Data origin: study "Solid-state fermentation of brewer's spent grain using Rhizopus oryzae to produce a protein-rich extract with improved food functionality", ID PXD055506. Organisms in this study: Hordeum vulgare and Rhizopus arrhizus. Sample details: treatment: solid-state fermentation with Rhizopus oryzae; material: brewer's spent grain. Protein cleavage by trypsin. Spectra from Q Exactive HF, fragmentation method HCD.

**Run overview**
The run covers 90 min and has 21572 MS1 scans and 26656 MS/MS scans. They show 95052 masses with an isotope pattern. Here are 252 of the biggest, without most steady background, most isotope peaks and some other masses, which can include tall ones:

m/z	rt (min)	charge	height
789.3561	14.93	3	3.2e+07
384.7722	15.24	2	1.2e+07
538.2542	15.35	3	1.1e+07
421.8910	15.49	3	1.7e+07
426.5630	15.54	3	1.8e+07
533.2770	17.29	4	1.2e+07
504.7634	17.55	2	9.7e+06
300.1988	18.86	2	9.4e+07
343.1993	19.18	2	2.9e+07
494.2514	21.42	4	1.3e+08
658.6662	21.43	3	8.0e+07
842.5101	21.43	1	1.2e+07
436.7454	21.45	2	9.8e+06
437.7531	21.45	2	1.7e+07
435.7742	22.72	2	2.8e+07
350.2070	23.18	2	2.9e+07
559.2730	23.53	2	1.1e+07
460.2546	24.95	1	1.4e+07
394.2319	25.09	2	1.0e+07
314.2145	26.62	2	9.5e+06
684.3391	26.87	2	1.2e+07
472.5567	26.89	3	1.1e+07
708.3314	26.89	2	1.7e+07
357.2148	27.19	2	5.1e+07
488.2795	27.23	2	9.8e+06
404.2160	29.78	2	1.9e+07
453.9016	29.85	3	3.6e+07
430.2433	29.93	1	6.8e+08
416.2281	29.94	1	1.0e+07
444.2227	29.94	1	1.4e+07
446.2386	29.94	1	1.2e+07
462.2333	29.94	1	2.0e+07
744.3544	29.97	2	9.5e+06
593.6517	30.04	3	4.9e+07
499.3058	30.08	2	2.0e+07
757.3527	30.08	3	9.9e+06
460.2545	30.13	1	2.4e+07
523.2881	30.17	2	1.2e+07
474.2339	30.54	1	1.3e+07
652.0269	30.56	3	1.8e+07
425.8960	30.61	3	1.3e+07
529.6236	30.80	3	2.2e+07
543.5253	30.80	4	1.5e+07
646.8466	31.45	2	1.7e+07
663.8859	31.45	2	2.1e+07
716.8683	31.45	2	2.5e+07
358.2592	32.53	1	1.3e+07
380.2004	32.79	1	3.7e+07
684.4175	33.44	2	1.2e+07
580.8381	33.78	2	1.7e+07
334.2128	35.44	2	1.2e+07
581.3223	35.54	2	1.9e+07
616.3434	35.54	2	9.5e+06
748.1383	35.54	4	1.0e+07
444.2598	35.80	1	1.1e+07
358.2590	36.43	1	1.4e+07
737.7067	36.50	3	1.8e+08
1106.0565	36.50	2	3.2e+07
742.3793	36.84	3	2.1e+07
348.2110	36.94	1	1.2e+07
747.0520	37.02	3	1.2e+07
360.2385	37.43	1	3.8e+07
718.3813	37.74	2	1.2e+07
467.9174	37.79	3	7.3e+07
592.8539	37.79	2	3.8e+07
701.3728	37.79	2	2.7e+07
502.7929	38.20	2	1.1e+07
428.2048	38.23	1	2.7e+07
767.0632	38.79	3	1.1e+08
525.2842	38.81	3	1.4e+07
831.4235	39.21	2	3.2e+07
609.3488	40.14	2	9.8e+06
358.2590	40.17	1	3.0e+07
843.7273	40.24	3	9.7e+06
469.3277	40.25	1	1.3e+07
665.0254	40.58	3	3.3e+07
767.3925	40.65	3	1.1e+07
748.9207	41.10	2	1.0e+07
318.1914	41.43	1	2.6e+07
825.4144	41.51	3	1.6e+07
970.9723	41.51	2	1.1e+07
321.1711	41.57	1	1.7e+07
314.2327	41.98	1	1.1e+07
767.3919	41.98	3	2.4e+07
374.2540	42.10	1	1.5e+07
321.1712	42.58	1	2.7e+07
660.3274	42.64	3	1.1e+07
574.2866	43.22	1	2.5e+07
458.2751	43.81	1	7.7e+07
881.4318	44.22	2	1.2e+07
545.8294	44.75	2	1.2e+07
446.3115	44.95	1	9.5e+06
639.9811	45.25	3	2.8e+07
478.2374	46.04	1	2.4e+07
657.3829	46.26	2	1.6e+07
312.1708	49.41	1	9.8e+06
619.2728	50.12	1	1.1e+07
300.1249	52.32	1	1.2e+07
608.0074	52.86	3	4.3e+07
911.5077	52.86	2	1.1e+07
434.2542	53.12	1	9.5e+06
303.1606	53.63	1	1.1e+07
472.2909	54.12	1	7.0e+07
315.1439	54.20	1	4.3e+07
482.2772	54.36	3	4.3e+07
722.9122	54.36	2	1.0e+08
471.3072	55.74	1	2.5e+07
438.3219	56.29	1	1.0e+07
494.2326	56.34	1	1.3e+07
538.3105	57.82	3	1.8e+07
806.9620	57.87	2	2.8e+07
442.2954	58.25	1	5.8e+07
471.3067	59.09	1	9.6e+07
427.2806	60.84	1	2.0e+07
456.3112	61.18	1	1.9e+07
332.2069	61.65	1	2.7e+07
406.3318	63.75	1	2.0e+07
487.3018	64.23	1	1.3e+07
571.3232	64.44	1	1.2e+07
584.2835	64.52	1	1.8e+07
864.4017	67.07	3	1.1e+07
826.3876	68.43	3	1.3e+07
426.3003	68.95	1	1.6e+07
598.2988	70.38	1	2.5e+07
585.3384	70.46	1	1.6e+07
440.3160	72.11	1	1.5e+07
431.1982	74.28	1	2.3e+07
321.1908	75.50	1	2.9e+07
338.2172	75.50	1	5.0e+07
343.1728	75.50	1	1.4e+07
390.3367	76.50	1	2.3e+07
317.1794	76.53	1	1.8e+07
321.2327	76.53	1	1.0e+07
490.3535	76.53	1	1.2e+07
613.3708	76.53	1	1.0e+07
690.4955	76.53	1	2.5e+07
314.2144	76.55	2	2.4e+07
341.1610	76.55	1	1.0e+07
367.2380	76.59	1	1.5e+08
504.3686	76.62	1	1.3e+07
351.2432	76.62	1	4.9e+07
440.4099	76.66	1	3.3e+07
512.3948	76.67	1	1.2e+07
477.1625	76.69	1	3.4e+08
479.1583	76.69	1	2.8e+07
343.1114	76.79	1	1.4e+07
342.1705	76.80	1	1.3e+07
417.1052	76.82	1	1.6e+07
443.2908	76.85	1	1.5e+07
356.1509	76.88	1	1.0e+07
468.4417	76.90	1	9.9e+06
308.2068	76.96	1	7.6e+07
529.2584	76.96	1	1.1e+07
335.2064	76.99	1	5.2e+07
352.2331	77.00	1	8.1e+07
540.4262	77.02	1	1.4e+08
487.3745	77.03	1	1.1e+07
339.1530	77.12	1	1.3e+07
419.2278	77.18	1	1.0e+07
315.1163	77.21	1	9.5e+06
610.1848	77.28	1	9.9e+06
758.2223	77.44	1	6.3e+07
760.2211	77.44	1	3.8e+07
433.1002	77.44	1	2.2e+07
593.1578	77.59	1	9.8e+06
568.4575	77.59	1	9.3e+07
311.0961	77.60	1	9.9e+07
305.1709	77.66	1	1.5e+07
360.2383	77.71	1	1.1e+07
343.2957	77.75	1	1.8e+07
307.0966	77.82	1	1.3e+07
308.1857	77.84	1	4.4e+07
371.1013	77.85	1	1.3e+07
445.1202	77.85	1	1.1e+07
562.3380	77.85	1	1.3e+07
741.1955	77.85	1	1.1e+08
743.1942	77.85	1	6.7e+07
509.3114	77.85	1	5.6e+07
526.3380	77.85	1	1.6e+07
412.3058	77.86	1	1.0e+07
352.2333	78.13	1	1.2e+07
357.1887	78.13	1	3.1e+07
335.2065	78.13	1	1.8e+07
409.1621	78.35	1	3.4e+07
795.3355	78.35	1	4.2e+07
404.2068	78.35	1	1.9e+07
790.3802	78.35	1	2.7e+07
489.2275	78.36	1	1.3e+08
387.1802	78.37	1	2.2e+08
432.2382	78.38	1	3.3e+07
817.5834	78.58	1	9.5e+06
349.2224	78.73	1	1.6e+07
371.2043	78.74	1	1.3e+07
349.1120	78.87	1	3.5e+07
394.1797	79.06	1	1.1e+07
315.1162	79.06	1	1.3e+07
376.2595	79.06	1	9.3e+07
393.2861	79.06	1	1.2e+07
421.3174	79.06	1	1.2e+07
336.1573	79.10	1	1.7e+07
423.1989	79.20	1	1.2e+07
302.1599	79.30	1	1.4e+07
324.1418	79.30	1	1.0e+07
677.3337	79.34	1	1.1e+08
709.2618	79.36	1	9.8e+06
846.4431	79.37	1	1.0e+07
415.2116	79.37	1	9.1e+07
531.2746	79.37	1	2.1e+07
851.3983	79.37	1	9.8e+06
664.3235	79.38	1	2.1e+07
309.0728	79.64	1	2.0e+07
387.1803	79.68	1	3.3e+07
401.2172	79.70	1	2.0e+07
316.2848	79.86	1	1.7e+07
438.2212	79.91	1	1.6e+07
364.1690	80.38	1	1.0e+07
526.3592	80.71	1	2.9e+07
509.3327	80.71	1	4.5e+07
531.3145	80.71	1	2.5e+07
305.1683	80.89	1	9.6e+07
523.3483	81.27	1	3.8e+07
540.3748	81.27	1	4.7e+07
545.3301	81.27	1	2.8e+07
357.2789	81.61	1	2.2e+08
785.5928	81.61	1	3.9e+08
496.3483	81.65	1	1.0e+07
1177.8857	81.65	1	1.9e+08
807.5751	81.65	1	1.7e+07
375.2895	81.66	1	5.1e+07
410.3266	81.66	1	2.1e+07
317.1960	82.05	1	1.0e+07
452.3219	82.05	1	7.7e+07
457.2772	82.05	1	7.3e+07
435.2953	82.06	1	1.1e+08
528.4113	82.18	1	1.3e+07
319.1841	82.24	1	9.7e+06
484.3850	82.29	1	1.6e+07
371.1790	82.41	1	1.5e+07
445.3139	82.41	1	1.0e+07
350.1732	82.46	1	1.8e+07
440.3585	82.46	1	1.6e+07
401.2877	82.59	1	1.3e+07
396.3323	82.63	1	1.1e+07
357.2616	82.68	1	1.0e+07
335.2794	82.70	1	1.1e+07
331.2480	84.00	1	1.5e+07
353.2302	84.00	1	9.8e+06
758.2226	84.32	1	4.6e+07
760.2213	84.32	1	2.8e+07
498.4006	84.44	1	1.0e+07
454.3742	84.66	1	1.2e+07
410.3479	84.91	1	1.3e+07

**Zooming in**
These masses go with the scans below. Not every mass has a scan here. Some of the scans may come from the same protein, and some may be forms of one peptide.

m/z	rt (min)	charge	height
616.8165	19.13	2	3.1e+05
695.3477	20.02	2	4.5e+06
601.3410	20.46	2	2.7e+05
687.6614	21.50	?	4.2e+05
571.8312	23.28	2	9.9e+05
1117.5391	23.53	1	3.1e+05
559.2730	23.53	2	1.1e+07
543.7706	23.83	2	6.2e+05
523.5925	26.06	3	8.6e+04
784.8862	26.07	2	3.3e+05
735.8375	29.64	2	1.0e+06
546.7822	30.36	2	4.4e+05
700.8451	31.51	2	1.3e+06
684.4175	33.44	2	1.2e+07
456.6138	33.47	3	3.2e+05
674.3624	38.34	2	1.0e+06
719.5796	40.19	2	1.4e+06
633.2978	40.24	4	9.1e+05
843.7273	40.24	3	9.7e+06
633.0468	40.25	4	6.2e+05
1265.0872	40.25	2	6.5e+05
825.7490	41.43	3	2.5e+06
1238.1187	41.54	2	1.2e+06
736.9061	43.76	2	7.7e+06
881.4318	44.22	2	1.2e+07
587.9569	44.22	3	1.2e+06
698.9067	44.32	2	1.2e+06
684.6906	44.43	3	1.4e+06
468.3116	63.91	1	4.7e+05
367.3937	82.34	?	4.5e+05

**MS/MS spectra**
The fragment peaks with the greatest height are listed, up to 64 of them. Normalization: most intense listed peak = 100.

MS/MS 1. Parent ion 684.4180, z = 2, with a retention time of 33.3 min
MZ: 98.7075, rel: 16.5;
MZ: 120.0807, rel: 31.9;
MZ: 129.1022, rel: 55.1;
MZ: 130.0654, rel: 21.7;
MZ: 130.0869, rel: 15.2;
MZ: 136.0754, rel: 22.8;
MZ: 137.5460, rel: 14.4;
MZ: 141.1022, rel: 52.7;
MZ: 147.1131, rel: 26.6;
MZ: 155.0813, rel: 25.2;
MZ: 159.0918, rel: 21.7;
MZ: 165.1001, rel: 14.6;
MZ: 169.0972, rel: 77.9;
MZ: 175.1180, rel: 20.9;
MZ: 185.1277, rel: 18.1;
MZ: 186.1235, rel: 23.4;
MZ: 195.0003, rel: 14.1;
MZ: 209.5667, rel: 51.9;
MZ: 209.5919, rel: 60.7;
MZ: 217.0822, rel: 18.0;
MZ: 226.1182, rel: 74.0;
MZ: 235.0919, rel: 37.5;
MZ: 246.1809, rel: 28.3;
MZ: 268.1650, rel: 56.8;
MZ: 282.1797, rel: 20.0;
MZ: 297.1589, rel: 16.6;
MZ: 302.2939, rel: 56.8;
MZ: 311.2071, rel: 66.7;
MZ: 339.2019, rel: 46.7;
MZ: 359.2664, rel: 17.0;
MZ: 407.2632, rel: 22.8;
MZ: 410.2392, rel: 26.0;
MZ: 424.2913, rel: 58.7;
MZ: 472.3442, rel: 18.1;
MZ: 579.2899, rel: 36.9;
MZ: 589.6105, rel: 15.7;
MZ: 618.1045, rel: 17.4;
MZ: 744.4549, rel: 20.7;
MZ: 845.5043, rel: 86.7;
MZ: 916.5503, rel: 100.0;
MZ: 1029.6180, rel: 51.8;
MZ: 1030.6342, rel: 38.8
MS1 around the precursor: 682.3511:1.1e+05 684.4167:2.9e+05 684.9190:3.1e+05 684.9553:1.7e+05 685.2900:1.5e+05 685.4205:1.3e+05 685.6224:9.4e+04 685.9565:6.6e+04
Best candidate: LGPALATGNTIIVK (secure)
Protein: Aldehyde dehydrogenase domain-containing protein (G6F51_004924, A0A9P7CCA1)
Interpreted peaks: 129.1022 (y1-H2O); 130.0869 (y1-NH3); 147.1131 (y1); 226.1182 (internal GPA); 246.1809 (y2); 268.1650 (b3); 282.1797 (internal PAL); 311.2071 (a4); 339.2019 (b4); 359.2664 (y3); 472.3442 (y4); 744.4549 (y7); 845.5043 (y8); 916.5503 (y9); 1029.6180 (y10)

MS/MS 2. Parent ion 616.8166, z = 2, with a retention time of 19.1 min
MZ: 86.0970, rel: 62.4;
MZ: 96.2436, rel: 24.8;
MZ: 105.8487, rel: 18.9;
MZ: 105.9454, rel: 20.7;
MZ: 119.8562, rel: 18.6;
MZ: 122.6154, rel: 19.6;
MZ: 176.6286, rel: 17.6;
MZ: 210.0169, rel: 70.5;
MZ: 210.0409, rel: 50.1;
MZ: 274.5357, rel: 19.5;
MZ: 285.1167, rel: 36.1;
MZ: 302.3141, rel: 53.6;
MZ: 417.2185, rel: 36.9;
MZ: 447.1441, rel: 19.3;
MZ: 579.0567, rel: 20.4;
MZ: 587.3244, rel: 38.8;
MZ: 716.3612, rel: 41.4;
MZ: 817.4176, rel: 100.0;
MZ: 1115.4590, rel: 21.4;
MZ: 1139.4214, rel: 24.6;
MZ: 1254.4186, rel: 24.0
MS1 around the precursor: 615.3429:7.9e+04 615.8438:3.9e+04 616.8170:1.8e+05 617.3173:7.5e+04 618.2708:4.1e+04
Best candidate: AGSSITEGIGQGR (probable)
Protein: Cysteine synthase 1 (G6F51_010831, A0A9P7C5F3)
Interpreted peaks: 86.0970 (immonium L/I); 285.1167 (b4-H2O); 417.2185 (y4); 587.3244 (y6); 716.3612 (y7); 817.4176 (y8)

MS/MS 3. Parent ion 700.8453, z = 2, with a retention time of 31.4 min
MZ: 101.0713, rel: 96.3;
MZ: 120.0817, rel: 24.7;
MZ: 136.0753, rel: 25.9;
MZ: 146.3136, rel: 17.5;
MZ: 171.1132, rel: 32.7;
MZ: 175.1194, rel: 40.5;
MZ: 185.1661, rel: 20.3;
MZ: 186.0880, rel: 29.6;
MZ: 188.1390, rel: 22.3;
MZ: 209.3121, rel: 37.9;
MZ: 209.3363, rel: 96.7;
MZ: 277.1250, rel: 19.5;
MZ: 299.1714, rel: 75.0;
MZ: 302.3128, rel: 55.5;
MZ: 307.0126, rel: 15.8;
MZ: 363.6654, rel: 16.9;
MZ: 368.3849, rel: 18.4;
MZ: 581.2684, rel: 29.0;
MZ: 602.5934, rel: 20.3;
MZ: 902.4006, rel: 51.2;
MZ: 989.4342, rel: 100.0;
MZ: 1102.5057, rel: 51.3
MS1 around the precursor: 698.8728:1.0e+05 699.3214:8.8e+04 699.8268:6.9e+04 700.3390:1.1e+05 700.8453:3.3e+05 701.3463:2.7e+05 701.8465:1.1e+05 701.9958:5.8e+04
Best candidate: LGQLSGTYSFGDR (secure)
Protein: Maleylacetoacetate isomerase (G6F51_006473, A0A9P6YBM5)
Interpreted peaks: 101.0713 (immonium Q); 120.0817 (immonium F); 136.0753 (immonium Y); 171.1132 (b2); 175.1194 (y1); 186.0880 (internal GQ); 299.1714 (b3); 363.6654 (y6-H2O^2); 581.2684 (y5); 902.4006 (y8); 989.4342 (y9)

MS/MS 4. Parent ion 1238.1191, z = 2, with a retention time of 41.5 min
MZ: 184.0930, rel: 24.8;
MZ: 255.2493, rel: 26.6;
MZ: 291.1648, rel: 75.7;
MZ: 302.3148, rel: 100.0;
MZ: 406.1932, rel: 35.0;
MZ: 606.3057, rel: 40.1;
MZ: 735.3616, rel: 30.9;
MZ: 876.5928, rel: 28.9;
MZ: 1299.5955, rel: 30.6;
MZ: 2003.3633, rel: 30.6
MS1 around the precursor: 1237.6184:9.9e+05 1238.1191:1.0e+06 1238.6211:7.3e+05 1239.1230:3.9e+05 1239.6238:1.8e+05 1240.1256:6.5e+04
Best candidate: LAELIDRDNEELSQIESLDSGK as its M+1 isotope (uncertain)
Protein: Aldehyde dehydrogenase domain-containing protein (G6F51_004924, A0A9P7CCA1), if the peptide is right
Interpreted peaks: 291.1648 (y3); 406.1932 (y4); 606.3057 (y6); 735.3616 (y7)

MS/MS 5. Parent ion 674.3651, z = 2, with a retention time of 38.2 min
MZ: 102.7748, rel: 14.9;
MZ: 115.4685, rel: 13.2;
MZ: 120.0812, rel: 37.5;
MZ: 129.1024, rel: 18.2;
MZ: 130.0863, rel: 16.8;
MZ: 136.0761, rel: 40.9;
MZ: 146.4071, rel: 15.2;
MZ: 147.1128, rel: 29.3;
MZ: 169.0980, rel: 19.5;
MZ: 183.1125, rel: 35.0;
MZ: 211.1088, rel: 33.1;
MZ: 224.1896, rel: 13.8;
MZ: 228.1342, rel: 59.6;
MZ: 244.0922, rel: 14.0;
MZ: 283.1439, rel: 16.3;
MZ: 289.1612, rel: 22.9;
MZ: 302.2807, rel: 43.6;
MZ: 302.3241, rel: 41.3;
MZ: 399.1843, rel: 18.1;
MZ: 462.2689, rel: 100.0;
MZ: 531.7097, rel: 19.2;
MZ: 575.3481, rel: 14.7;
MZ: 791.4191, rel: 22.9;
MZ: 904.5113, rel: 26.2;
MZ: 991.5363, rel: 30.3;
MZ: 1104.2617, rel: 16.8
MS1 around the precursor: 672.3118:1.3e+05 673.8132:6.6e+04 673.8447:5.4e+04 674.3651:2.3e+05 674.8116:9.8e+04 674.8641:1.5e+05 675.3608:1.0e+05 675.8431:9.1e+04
Best candidate: LNESLSELPAFK (secure)
Protein: Maleylacetoacetate isomerase (G6F51_006473, A0A9P6YBM5)
Interpreted peaks: 120.0812 (immonium F); 129.1024 (y1-H2O); 130.0863 (y1-NH3); 147.1128 (y1); 169.0980 (internal PA); 211.1088 (b2-NH3); 228.1342 (b2); 244.0922 (internal NE); 462.2689 (y4); 575.3481 (y5); 791.4191 (y7); 904.5113 (y8); 991.5363 (y9)

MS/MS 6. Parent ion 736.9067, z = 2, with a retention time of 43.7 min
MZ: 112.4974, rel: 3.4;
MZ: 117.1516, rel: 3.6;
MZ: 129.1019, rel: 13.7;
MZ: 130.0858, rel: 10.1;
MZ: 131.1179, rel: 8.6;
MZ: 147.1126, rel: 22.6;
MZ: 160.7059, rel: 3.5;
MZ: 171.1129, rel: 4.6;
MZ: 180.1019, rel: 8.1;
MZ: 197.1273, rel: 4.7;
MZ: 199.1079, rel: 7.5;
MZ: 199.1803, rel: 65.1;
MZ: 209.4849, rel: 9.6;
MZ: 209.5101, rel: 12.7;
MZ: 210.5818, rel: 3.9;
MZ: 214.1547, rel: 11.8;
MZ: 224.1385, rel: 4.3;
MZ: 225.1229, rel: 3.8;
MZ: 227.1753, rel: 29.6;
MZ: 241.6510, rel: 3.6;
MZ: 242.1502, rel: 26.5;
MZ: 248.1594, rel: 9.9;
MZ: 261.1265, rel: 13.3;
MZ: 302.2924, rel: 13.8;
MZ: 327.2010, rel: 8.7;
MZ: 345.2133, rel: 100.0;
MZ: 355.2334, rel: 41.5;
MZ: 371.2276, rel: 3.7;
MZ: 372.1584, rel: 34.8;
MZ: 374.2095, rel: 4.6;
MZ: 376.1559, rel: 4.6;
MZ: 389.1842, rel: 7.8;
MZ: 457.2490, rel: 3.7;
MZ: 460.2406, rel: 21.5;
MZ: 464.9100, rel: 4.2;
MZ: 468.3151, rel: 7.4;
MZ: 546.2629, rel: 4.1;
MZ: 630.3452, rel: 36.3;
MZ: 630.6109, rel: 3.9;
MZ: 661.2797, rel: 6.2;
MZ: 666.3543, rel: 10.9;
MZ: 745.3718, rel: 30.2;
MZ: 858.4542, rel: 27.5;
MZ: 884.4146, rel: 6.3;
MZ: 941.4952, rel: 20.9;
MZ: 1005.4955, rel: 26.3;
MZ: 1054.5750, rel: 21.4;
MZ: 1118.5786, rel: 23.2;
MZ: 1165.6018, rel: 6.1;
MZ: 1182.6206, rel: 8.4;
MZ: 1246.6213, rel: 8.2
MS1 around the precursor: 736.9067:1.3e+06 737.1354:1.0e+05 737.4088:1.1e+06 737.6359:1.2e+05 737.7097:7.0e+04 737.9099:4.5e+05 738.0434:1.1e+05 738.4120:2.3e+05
Best candidate: ILQLM(ox)LDGIDPTK (secure)
Protein: Aspartic proteinase oryzasin-1 (LOC123404415, A0A8I6XYT6, Hordeum vulgare)
Interpreted peaks: 129.1019 (y1-H2O); 130.0858 (y1-NH3); 147.1126 (y1); 171.1129 (internal GI); 199.1079 (internal PT); 199.1803 (a2); 214.1547 (internal LQ-CO); 227.1753 (b2); 242.1502 (internal LQ); 248.1594 (y2); 261.1265 (internal LM(ox)); 327.2010 (y3-H2O); 345.2133 (y3); 355.2334 (b3); 374.2095 (internal LM(ox)L); 376.1559 (internal M(ox)LD); 389.1842 (internal QLM(ox)); 460.2406 (y4); 468.3151 (b4); 630.3452 (y6); 745.3718 (y7); 858.4542 (y8); 941.4952 (y9-CH4SO); 1005.4955 (y9); 1054.5750 (y10-CH4SO); 1118.5786 (y10); 1246.6213 (y11)

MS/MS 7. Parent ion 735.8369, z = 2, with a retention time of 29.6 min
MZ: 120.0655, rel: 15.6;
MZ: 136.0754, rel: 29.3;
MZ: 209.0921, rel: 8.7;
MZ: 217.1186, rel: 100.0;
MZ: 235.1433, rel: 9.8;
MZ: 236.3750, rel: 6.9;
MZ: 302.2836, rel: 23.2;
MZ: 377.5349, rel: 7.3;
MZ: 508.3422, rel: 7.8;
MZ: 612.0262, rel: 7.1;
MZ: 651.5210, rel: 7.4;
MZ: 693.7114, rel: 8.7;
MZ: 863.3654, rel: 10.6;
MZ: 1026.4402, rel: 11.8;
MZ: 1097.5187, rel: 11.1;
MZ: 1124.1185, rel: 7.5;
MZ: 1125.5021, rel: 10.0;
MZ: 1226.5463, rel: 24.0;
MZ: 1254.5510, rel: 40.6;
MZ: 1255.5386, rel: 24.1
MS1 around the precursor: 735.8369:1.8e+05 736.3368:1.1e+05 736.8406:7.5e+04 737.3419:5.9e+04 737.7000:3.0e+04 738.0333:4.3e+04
Best candidate: RWGNEGYYVEPT (probable)
Protein: Aldehyde dehydrogenase domain-containing protein (G6F51_004924, A0A9P7CCA1)
Interpreted peaks: 120.0655 (y1); 136.0754 (immonium Y); 217.1186 (y2); 863.3654 (b7); 1026.4402 (b8); 1097.5187 (a9); 1125.5021 (b9); 1254.5510 (b10)

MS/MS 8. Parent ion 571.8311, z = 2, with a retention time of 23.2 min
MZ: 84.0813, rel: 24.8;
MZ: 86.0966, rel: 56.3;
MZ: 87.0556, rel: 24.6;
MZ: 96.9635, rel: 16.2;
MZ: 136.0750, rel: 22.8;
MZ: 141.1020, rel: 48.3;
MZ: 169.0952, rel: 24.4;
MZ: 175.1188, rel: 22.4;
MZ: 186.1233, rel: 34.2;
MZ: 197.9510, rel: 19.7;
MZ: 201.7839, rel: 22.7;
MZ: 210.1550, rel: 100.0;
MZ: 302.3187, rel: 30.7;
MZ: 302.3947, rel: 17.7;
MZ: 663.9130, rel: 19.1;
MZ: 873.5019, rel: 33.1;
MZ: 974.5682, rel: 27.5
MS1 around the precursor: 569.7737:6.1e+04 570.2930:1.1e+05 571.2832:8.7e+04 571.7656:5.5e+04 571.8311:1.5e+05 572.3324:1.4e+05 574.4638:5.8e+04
Best candidate: APTGSNTILIR (probable)
Protein: Large ribosomal subunit protein uL15/eL18 domain-containing protein (G6F51_009137, A0A9P6Y4Q5)
Interpreted peaks: 86.0966 (immonium L/I); 87.0556 (immonium N); 141.1020 (a2); 169.0952 (b2); 175.1188 (y1); 873.5019 (y8); 974.5682 (y9)

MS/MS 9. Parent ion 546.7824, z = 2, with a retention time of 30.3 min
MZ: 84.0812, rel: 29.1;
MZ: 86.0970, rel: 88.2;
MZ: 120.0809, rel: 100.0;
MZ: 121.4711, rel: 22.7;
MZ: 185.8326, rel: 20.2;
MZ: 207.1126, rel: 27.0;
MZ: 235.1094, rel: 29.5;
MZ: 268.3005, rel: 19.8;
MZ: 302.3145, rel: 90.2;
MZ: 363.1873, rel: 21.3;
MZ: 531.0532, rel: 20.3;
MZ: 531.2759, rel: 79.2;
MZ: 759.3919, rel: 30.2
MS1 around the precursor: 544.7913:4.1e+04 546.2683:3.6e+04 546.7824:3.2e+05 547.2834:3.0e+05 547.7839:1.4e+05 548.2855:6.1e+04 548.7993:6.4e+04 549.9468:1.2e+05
Best candidate: FSVLDPATDK (probable)
Protein: Succinate-semialdehyde dehydrogenase (G6F51_005403, A0A9P7CBF1)
Interpreted peaks: 84.0812 (immonium K-NH3); 86.0970 (immonium L/I); 120.0809 (immonium F); 207.1126 (a2); 235.1094 (b2); 363.1873 (y3); 531.2759 (y5); 759.3919 (y7)

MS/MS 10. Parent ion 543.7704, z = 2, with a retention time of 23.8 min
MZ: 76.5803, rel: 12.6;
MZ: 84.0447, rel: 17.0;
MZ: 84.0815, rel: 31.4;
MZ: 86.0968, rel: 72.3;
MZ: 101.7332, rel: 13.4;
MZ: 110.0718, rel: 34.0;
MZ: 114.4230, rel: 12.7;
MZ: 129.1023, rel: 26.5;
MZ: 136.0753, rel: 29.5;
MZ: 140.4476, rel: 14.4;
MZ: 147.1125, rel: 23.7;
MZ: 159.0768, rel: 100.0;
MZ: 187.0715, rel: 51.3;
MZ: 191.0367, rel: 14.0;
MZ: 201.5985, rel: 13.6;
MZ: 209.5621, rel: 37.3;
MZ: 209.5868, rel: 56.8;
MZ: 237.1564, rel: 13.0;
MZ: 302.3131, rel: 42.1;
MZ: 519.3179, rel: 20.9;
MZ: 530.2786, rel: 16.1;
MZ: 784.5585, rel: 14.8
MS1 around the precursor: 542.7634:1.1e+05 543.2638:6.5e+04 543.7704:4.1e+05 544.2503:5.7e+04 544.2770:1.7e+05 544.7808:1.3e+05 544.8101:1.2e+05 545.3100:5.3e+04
Best candidate: no reliable match

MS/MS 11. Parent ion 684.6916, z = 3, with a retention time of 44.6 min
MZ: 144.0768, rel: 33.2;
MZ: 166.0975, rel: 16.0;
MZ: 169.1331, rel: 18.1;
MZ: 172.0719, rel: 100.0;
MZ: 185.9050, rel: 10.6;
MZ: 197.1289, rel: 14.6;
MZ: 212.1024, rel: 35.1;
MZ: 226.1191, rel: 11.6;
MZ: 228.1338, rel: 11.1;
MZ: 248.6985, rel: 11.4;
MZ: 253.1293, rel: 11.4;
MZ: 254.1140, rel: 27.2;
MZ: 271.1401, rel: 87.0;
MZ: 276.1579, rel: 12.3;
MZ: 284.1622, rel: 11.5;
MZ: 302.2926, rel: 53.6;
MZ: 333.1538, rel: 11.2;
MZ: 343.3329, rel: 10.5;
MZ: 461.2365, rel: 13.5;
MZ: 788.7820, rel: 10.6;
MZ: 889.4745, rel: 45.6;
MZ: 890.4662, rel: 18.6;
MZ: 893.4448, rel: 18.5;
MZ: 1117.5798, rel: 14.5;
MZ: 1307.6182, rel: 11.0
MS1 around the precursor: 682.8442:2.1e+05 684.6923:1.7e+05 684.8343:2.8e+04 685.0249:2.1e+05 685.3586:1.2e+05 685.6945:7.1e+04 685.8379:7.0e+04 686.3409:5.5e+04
Best candidate: NGVPVSPFHDIPLFANAEK (probable)
Protein: Inorganic pyrophosphatase (G6F51_011854, A0A9P6XYC4)
Interpreted peaks: 144.0768 (a2); 169.1331 (internal VP-CO); 172.0719 (b2); 197.1289 (internal VP); 253.1293 (b3-H2O); 254.1140 (b3-NH3); 271.1401 (b3); 276.1579 (y2); 284.1622 (internal PVS); 333.1538 (internal FAN); 461.2365 (y4); 889.4745 (y8); 1117.5798 (y10)

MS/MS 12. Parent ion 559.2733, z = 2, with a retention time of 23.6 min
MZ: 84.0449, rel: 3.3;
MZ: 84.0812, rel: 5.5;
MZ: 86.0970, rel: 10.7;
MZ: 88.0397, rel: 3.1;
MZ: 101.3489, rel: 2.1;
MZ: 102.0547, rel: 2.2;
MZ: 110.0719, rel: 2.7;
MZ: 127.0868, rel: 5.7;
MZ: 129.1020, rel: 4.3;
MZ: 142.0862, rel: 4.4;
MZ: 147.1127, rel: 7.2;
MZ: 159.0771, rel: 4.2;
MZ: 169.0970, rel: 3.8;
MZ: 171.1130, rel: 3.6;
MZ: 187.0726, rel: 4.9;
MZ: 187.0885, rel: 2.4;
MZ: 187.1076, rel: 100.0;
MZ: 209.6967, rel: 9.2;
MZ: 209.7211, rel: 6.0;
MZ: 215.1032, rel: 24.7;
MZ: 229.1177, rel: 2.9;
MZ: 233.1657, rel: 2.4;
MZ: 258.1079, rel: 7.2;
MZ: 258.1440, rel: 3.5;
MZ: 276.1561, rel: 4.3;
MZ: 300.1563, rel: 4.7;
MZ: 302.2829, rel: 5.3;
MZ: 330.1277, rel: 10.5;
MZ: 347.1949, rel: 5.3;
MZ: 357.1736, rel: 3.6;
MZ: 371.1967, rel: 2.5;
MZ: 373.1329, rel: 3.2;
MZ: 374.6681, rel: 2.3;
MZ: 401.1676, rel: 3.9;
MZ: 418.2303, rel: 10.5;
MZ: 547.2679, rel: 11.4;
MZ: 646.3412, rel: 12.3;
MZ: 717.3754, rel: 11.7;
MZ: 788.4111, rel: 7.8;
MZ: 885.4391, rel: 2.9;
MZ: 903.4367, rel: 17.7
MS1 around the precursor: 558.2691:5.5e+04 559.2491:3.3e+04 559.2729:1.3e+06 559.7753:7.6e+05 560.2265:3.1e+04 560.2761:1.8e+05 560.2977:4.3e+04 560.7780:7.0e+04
Best candidate: DVDAAVEAAEK (secure)
Protein: Aldehyde dehydrogenase domain-containing protein (G6F51_004924, A0A9P7CCA1)
Interpreted peaks: 84.0449 (immonium E-H2O); 84.0812 (immonium K-NH3); 88.0397 (a1); 102.0547 (immonium E); 129.1020 (y1-H2O); 147.1127 (y1); 159.0771 (internal DA-CO); 171.1130 (internal AV); 187.0726 (internal DA); 187.1076 (a2); 215.1032 (b2); 229.1177 (internal VE); 258.1079 (internal DAA); 258.1440 (y2-H2O); 276.1561 (y2); 300.1563 (internal AVE); 330.1277 (b3); 347.1949 (y3); 401.1676 (b4); 418.2303 (y4); 547.2679 (y5); 646.3412 (y6); 717.3754 (y7); 788.4111 (y8); 885.4391 (y9-H2O); 903.4367 (y9)

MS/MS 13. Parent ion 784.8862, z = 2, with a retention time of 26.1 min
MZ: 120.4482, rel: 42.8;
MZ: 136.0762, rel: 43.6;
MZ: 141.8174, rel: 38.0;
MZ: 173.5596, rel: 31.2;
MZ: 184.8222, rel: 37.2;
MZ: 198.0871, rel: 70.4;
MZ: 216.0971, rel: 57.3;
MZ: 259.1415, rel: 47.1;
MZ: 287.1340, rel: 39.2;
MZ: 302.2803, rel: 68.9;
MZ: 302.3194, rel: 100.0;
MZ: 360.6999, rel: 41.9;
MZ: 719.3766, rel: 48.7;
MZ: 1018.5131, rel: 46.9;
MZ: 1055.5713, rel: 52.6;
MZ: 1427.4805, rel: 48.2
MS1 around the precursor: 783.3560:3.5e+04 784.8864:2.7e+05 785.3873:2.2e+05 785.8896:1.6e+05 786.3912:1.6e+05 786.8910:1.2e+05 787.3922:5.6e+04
Best candidate: ASGAYTGELSPQM(ox)LK (probable)
Protein: Triosephosphate isomerase (G6F64_006509, A0A9P6X8J6)
Interpreted peaks: 136.0762 (immonium Y); 198.0871 (b3-H2O); 216.0971 (b3); 259.1415 (a4); 287.1340 (b4); 719.3766 (y6); 1018.5131 (y9); 1055.5713 (y10-CH4SO)

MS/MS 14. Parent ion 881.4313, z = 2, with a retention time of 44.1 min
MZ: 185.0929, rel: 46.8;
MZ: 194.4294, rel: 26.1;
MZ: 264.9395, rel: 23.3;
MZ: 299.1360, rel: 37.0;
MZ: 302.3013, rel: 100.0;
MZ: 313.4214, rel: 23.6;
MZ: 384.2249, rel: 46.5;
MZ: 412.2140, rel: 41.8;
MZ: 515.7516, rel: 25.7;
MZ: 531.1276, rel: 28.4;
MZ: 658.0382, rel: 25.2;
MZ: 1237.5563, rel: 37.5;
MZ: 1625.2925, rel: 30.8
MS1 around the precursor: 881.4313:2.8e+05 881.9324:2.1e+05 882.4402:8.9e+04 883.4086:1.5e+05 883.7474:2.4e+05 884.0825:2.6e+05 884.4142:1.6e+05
Best candidate: SPNIIFDDADLDEAVK (probable)
Protein: Aldehyde dehydrogenase domain-containing protein (G6F51_004924, A0A9P7CCA1)
Interpreted peaks: 185.0929 (b2); 299.1360 (b3); 384.2249 (a4); 412.2140 (b4); 1237.5563 (y11)

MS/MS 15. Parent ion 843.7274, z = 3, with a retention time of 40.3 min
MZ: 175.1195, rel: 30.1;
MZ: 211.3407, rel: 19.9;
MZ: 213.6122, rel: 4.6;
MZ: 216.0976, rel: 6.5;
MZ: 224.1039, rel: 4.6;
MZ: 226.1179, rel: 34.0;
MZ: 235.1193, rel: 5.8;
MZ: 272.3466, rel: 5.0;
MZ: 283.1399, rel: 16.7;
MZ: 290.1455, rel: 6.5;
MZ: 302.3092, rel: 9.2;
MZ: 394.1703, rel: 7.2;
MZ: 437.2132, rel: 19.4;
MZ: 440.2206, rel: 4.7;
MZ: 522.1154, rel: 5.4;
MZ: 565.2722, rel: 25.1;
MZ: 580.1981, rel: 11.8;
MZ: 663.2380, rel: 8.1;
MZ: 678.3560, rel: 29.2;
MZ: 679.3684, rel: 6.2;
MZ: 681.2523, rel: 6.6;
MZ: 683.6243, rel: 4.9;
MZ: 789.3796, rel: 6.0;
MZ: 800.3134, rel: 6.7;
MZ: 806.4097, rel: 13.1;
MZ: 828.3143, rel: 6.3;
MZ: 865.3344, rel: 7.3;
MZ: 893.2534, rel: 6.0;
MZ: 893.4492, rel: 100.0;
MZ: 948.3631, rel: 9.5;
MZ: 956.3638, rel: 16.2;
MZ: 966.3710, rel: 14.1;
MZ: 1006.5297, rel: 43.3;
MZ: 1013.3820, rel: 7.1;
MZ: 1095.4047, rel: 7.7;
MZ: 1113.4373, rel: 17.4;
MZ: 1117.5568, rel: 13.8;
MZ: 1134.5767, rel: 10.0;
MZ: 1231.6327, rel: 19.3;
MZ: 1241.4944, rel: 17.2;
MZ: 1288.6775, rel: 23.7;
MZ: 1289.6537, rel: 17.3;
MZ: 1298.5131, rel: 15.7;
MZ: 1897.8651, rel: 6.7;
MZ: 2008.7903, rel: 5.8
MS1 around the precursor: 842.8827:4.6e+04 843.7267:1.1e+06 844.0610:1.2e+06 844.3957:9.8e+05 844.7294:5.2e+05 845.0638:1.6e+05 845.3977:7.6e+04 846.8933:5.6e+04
Best candidate: LGDPHDDDTFQGPQISQLQFDR (secure)
Protein: Aldehyde dehydrogenase domain-containing protein (G6F51_004924, A0A9P7CCA1)
Interpreted peaks: 175.1195 (y1); 216.0976 (internal SQ); 226.1179 (internal PQ); 235.1193 (internal PH); 283.1399 (y4^2); 290.1455 (y2); 437.2132 (y3); 565.2722 (y4); 580.1981 (internal PHDDD); 678.3560 (y5); 789.3796 (y6-NH3); 806.4097 (y6); 865.3344 (b8); 893.4492 (y7); 948.3631 (b9-H2O); 966.3710 (b9); 1006.5297 (y8); 1113.4373 (b10); 1117.5568 (y9-NH3); 1134.5767 (y9); 1231.6327 (y10); 1241.4944 (b11); 1288.6775 (y11); 1298.5131 (b12)

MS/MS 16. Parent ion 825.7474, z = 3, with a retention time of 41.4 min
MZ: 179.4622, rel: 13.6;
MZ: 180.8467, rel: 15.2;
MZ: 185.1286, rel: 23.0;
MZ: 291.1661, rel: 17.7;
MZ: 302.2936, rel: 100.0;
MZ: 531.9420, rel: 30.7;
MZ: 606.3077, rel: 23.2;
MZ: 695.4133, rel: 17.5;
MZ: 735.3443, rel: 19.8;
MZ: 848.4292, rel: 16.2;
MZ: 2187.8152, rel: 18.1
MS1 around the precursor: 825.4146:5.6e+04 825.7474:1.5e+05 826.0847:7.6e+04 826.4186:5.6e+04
Best candidate: LAELIDRDNEELSQIESLDSGK as its M+1 isotope (uncertain)
Protein: Aldehyde dehydrogenase domain-containing protein (G6F51_004924, A0A9P7CCA1), if the peptide is right
Interpreted peaks: 185.1286 (b2); 291.1661 (y3); 606.3077 (y6); 735.3443 (y7); 848.4292 (y8)

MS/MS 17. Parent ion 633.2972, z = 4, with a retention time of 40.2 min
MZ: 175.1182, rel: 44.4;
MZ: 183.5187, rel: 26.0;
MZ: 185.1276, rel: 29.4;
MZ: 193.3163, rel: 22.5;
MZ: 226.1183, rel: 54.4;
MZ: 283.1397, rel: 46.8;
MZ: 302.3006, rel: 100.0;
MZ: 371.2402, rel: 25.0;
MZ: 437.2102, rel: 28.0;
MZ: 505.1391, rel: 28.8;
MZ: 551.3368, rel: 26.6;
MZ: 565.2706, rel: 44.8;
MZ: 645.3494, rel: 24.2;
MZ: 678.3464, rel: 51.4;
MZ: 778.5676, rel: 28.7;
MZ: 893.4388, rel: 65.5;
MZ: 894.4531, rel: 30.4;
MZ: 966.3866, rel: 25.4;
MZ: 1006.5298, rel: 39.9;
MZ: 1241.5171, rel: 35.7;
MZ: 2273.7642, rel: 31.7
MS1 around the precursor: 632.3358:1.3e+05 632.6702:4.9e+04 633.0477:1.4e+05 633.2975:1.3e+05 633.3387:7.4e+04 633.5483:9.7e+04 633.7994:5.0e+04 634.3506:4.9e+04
Best candidate: LGDPHDDDTFQGPQISQLQFDR as its M+1 isotope (probable)
Protein: Aldehyde dehydrogenase domain-containing protein (G6F51_004924, A0A9P7CCA1)
Interpreted peaks: 175.1182 (y1); 226.1183 (internal PQ); 283.1397 (y4^2); 437.2102 (y3); 565.2706 (y4); 678.3464 (y5); 893.4388 (y7); 966.3866 (b9); 1006.5298 (y8); 1241.5171 (b11)

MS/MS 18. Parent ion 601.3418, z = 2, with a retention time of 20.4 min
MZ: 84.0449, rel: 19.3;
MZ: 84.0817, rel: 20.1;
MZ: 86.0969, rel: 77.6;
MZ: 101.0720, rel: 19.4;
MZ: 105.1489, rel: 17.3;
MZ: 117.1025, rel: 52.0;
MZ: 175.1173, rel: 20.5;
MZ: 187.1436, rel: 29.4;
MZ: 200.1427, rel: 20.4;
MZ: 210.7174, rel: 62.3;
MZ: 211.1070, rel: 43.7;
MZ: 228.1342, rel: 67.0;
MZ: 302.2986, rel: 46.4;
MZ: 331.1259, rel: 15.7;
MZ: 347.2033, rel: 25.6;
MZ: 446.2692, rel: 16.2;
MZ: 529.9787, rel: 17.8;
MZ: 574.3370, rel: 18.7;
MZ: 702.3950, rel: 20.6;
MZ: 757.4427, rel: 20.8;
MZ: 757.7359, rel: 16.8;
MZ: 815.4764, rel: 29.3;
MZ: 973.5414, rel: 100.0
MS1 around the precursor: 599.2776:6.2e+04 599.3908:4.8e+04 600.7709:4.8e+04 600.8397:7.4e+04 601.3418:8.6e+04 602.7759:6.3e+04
Best candidate: VQSALQQVTAR as its M+1 isotope (secure)
Protein: glutamine--fructose-6-phosphate transaminase (isomerizing) (G6F64_008030, A0A9P7BQE1)
Interpreted peaks: 84.0449 (immonium Q-NH3); 86.0969 (immonium L/I); 101.0720 (immonium Q); 175.1173 (y1); 200.1427 (a2); 211.1070 (b2-NH3); 228.1342 (b2); 347.2033 (y3); 446.2692 (y4); 574.3370 (y5); 702.3950 (y6); 815.4764 (y7); 973.5414 (y9)

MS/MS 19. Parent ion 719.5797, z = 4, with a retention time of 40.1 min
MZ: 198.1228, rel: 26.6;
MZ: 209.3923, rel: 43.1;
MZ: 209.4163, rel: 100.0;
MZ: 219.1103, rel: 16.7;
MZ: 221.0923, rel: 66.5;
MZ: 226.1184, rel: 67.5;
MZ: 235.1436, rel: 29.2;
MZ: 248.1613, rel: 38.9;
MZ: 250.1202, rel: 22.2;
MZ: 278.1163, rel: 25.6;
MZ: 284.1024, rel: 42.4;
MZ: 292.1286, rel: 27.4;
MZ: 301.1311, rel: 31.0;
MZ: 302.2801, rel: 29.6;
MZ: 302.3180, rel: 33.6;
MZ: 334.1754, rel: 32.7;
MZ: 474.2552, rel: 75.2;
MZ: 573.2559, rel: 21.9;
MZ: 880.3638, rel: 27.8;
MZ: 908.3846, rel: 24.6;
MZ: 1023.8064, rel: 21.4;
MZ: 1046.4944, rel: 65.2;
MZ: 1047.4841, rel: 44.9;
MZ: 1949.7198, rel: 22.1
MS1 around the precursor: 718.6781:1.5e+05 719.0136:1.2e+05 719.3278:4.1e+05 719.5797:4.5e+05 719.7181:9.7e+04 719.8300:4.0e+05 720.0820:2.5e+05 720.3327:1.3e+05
Best candidate: GYIWNYGAFPQTWEDPNHSHPETK as its M+1 isotope (uncertain)
Protein: Inorganic pyrophosphatase (G6F51_011854, A0A9P6XYC4), if the peptide is right
Interpreted peaks: 221.0923 (b2); 248.1613 (y2); 292.1286 (internal YGA); 334.1754 (b3); 474.2552 (y4); 573.2559 (internal PNHSH); 908.3846 (b8-NH3); 1046.4944 (y9)

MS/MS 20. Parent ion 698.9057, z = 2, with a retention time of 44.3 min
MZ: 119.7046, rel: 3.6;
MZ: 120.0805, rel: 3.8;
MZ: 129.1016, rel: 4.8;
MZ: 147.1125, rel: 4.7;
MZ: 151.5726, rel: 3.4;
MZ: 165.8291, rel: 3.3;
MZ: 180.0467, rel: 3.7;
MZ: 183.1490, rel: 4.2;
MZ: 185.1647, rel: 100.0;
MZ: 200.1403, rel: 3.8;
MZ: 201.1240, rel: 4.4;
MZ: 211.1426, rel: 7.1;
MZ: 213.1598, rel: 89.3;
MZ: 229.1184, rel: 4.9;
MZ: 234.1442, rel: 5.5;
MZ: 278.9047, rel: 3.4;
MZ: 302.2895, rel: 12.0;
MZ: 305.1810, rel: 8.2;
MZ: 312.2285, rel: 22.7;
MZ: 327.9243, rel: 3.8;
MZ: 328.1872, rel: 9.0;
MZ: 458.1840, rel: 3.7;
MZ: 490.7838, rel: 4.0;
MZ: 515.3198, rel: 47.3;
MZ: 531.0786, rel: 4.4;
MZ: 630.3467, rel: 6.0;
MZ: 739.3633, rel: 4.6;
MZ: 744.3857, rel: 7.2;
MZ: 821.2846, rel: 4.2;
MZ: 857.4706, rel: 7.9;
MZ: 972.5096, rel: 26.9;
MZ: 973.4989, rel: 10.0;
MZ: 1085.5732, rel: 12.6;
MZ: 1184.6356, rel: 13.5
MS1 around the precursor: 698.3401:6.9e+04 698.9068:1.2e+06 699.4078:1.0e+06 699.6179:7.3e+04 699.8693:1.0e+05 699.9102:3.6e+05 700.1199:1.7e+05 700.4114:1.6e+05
Best candidate: VIVIDINDPLASK (secure)
Protein: Inorganic pyrophosphatase (G6F51_011854, A0A9P6XYC4)
Interpreted peaks: 129.1016 (y1-H2O); 147.1125 (y1); 183.1490 (internal PL-CO); 185.1647 (a2); 201.1240 (internal ID-CO); 211.1426 (internal PL); 213.1598 (b2); 229.1184 (internal ID); 234.1442 (y2); 305.1810 (y3); 312.2285 (b3); 328.1872 (internal VID); 458.1840 (internal DIND); 515.3198 (y5); 630.3467 (y6); 744.3857 (y7); 857.4706 (y8); 972.5096 (y9); 1085.5732 (y10); 1184.6356 (y11)

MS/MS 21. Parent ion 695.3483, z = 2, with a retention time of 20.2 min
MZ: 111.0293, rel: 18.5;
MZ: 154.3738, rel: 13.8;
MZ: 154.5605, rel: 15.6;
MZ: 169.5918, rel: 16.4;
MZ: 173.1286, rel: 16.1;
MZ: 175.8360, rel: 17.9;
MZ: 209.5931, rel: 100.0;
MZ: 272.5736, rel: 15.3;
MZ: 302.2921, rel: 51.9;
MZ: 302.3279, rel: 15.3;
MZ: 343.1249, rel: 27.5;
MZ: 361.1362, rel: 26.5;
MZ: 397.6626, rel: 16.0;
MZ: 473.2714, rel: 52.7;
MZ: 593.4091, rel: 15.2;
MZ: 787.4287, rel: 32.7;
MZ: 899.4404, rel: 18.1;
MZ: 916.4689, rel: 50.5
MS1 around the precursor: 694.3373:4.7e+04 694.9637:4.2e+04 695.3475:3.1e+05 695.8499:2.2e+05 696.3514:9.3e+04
Best candidate: GSDTIETVNPATGK (uncertain); GSDTLETVNPATGK (uncertain)
I/L variants: identical fragment masses.
Protein: Aldehyde dehydrogenase domain-containing protein (G6F51_004924, A0A9P7CCA1)
Interpreted peaks (first sequence): 343.1249 (b4-H2O); 361.1362 (b4); 473.2714 (y5); 787.4287 (y8); 899.4404 (y9-NH3); 916.4689 (y9)

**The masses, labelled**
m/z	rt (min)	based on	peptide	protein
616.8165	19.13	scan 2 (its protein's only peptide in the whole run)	AGSSITEGIGQGR	Cysteine synthase 1 (A0A9P7C5F3) (rests on one peptide)
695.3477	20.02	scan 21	GSDTIETVNPATGK (I or L uncertain)	Aldehyde dehydrogenase domain-containing protein (A0A9P7CCA1)
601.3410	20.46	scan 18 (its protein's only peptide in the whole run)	VQSALQQVTAR as its M+1 isotope	glutamine--fructose-6-phosphate transaminase (isomerizing) (A0A9P7BQE1) (rests on one peptide)
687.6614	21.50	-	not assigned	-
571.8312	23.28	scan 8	APTGSNTILIR	Large ribosomal subunit protein uL15/eL18 domain-containing protein (A0A9P6Y4Q5)
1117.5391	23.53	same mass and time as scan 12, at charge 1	DVDAAVEAAEK	Aldehyde dehydrogenase domain-containing protein (A0A9P7CCA1)
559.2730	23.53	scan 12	DVDAAVEAAEK	Aldehyde dehydrogenase domain-containing protein (A0A9P7CCA1)
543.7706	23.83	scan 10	not assigned	-
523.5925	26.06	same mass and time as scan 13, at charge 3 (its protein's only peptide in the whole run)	ASGAYTGELSPQM(ox)LK	Triosephosphate isomerase (A0A9P6X8J6) (rests on one peptide)
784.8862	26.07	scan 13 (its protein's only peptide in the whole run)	ASGAYTGELSPQM(ox)LK	Triosephosphate isomerase (A0A9P6X8J6) (rests on one peptide)
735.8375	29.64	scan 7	RWGNEGYYVEPT	Aldehyde dehydrogenase domain-containing protein (A0A9P7CCA1)
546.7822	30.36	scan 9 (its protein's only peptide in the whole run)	FSVLDPATDK	Succinate-semialdehyde dehydrogenase (A0A9P7CBF1) (rests on one peptide)
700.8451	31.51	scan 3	LGQLSGTYSFGDR	Maleylacetoacetate isomerase (A0A9P6YBM5)
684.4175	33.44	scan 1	LGPALATGNTIIVK	Aldehyde dehydrogenase domain-containing protein (A0A9P7CCA1)
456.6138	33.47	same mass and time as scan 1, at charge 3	LGPALATGNTIIVK	Aldehyde dehydrogenase domain-containing protein (A0A9P7CCA1)
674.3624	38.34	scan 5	LNESLSELPAFK	Maleylacetoacetate isomerase (A0A9P6YBM5)
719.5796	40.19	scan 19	GYIWNYGAFPQTWEDPNHSHPETK as its M+1 isotope (uncertain)	Inorganic pyrophosphatase (A0A9P6XYC4), if the peptide is right
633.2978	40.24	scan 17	LGDPHDDDTFQGPQISQLQFDR as its M+1 isotope	Aldehyde dehydrogenase domain-containing protein (A0A9P7CCA1)
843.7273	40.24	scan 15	LGDPHDDDTFQGPQISQLQFDR	Aldehyde dehydrogenase domain-containing protein (A0A9P7CCA1)
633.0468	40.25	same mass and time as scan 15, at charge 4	LGDPHDDDTFQGPQISQLQFDR	Aldehyde dehydrogenase domain-containing protein (A0A9P7CCA1)
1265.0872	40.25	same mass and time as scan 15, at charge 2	LGDPHDDDTFQGPQISQLQFDR	Aldehyde dehydrogenase domain-containing protein (A0A9P7CCA1)
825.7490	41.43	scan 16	LAELIDRDNEELSQIESLDSGK as its M+1 isotope (uncertain)	Aldehyde dehydrogenase domain-containing protein (A0A9P7CCA1), if the peptide is right
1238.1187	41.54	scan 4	LAELIDRDNEELSQIESLDSGK as its M+1 isotope (uncertain)	Aldehyde dehydrogenase domain-containing protein (A0A9P7CCA1), if the peptide is right
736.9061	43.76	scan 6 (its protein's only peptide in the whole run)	ILQLM(ox)LDGIDPTK	Aspartic proteinase oryzasin-1 (A0A8I6XYT6) (rests on one peptide)
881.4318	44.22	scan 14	SPNIIFDDADLDEAVK	Aldehyde dehydrogenase domain-containing protein (A0A9P7CCA1)
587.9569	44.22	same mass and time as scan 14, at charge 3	SPNIIFDDADLDEAVK	Aldehyde dehydrogenase domain-containing protein (A0A9P7CCA1)
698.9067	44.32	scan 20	VIVIDINDPLASK	Inorganic pyrophosphatase (A0A9P6XYC4)
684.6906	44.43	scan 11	NGVPVSPFHDIPLFANAEK	Inorganic pyrophosphatase (A0A9P6XYC4)
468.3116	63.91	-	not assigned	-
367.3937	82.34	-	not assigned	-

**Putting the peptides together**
- Scans 1, 7, 12, 14, 15, 17 and 21: 6 peptides of Aldehyde dehydrogenase domain-containing protein (G6F51_004924, A0A9P7CCA1). These scans cover residues 31-44, 56-66, 174-187, 268-283, 326-347 and 368-379 of its 494 residues. Scans 4 and 16 may belong here too.
- Scans 3 and 5: 2 peptides of Maleylacetoacetate isomerase (G6F51_006473, A0A9P6YBM5). These scans cover residues 148-160 and 191-202 of its 216 residues.
- Scans 11 and 20: 2 peptides of Inorganic pyrophosphatase (G6F51_011854, A0A9P6XYC4). These scans cover residues 24-42 and 157-169 of its 286 residues. Scan 19 may belong here too.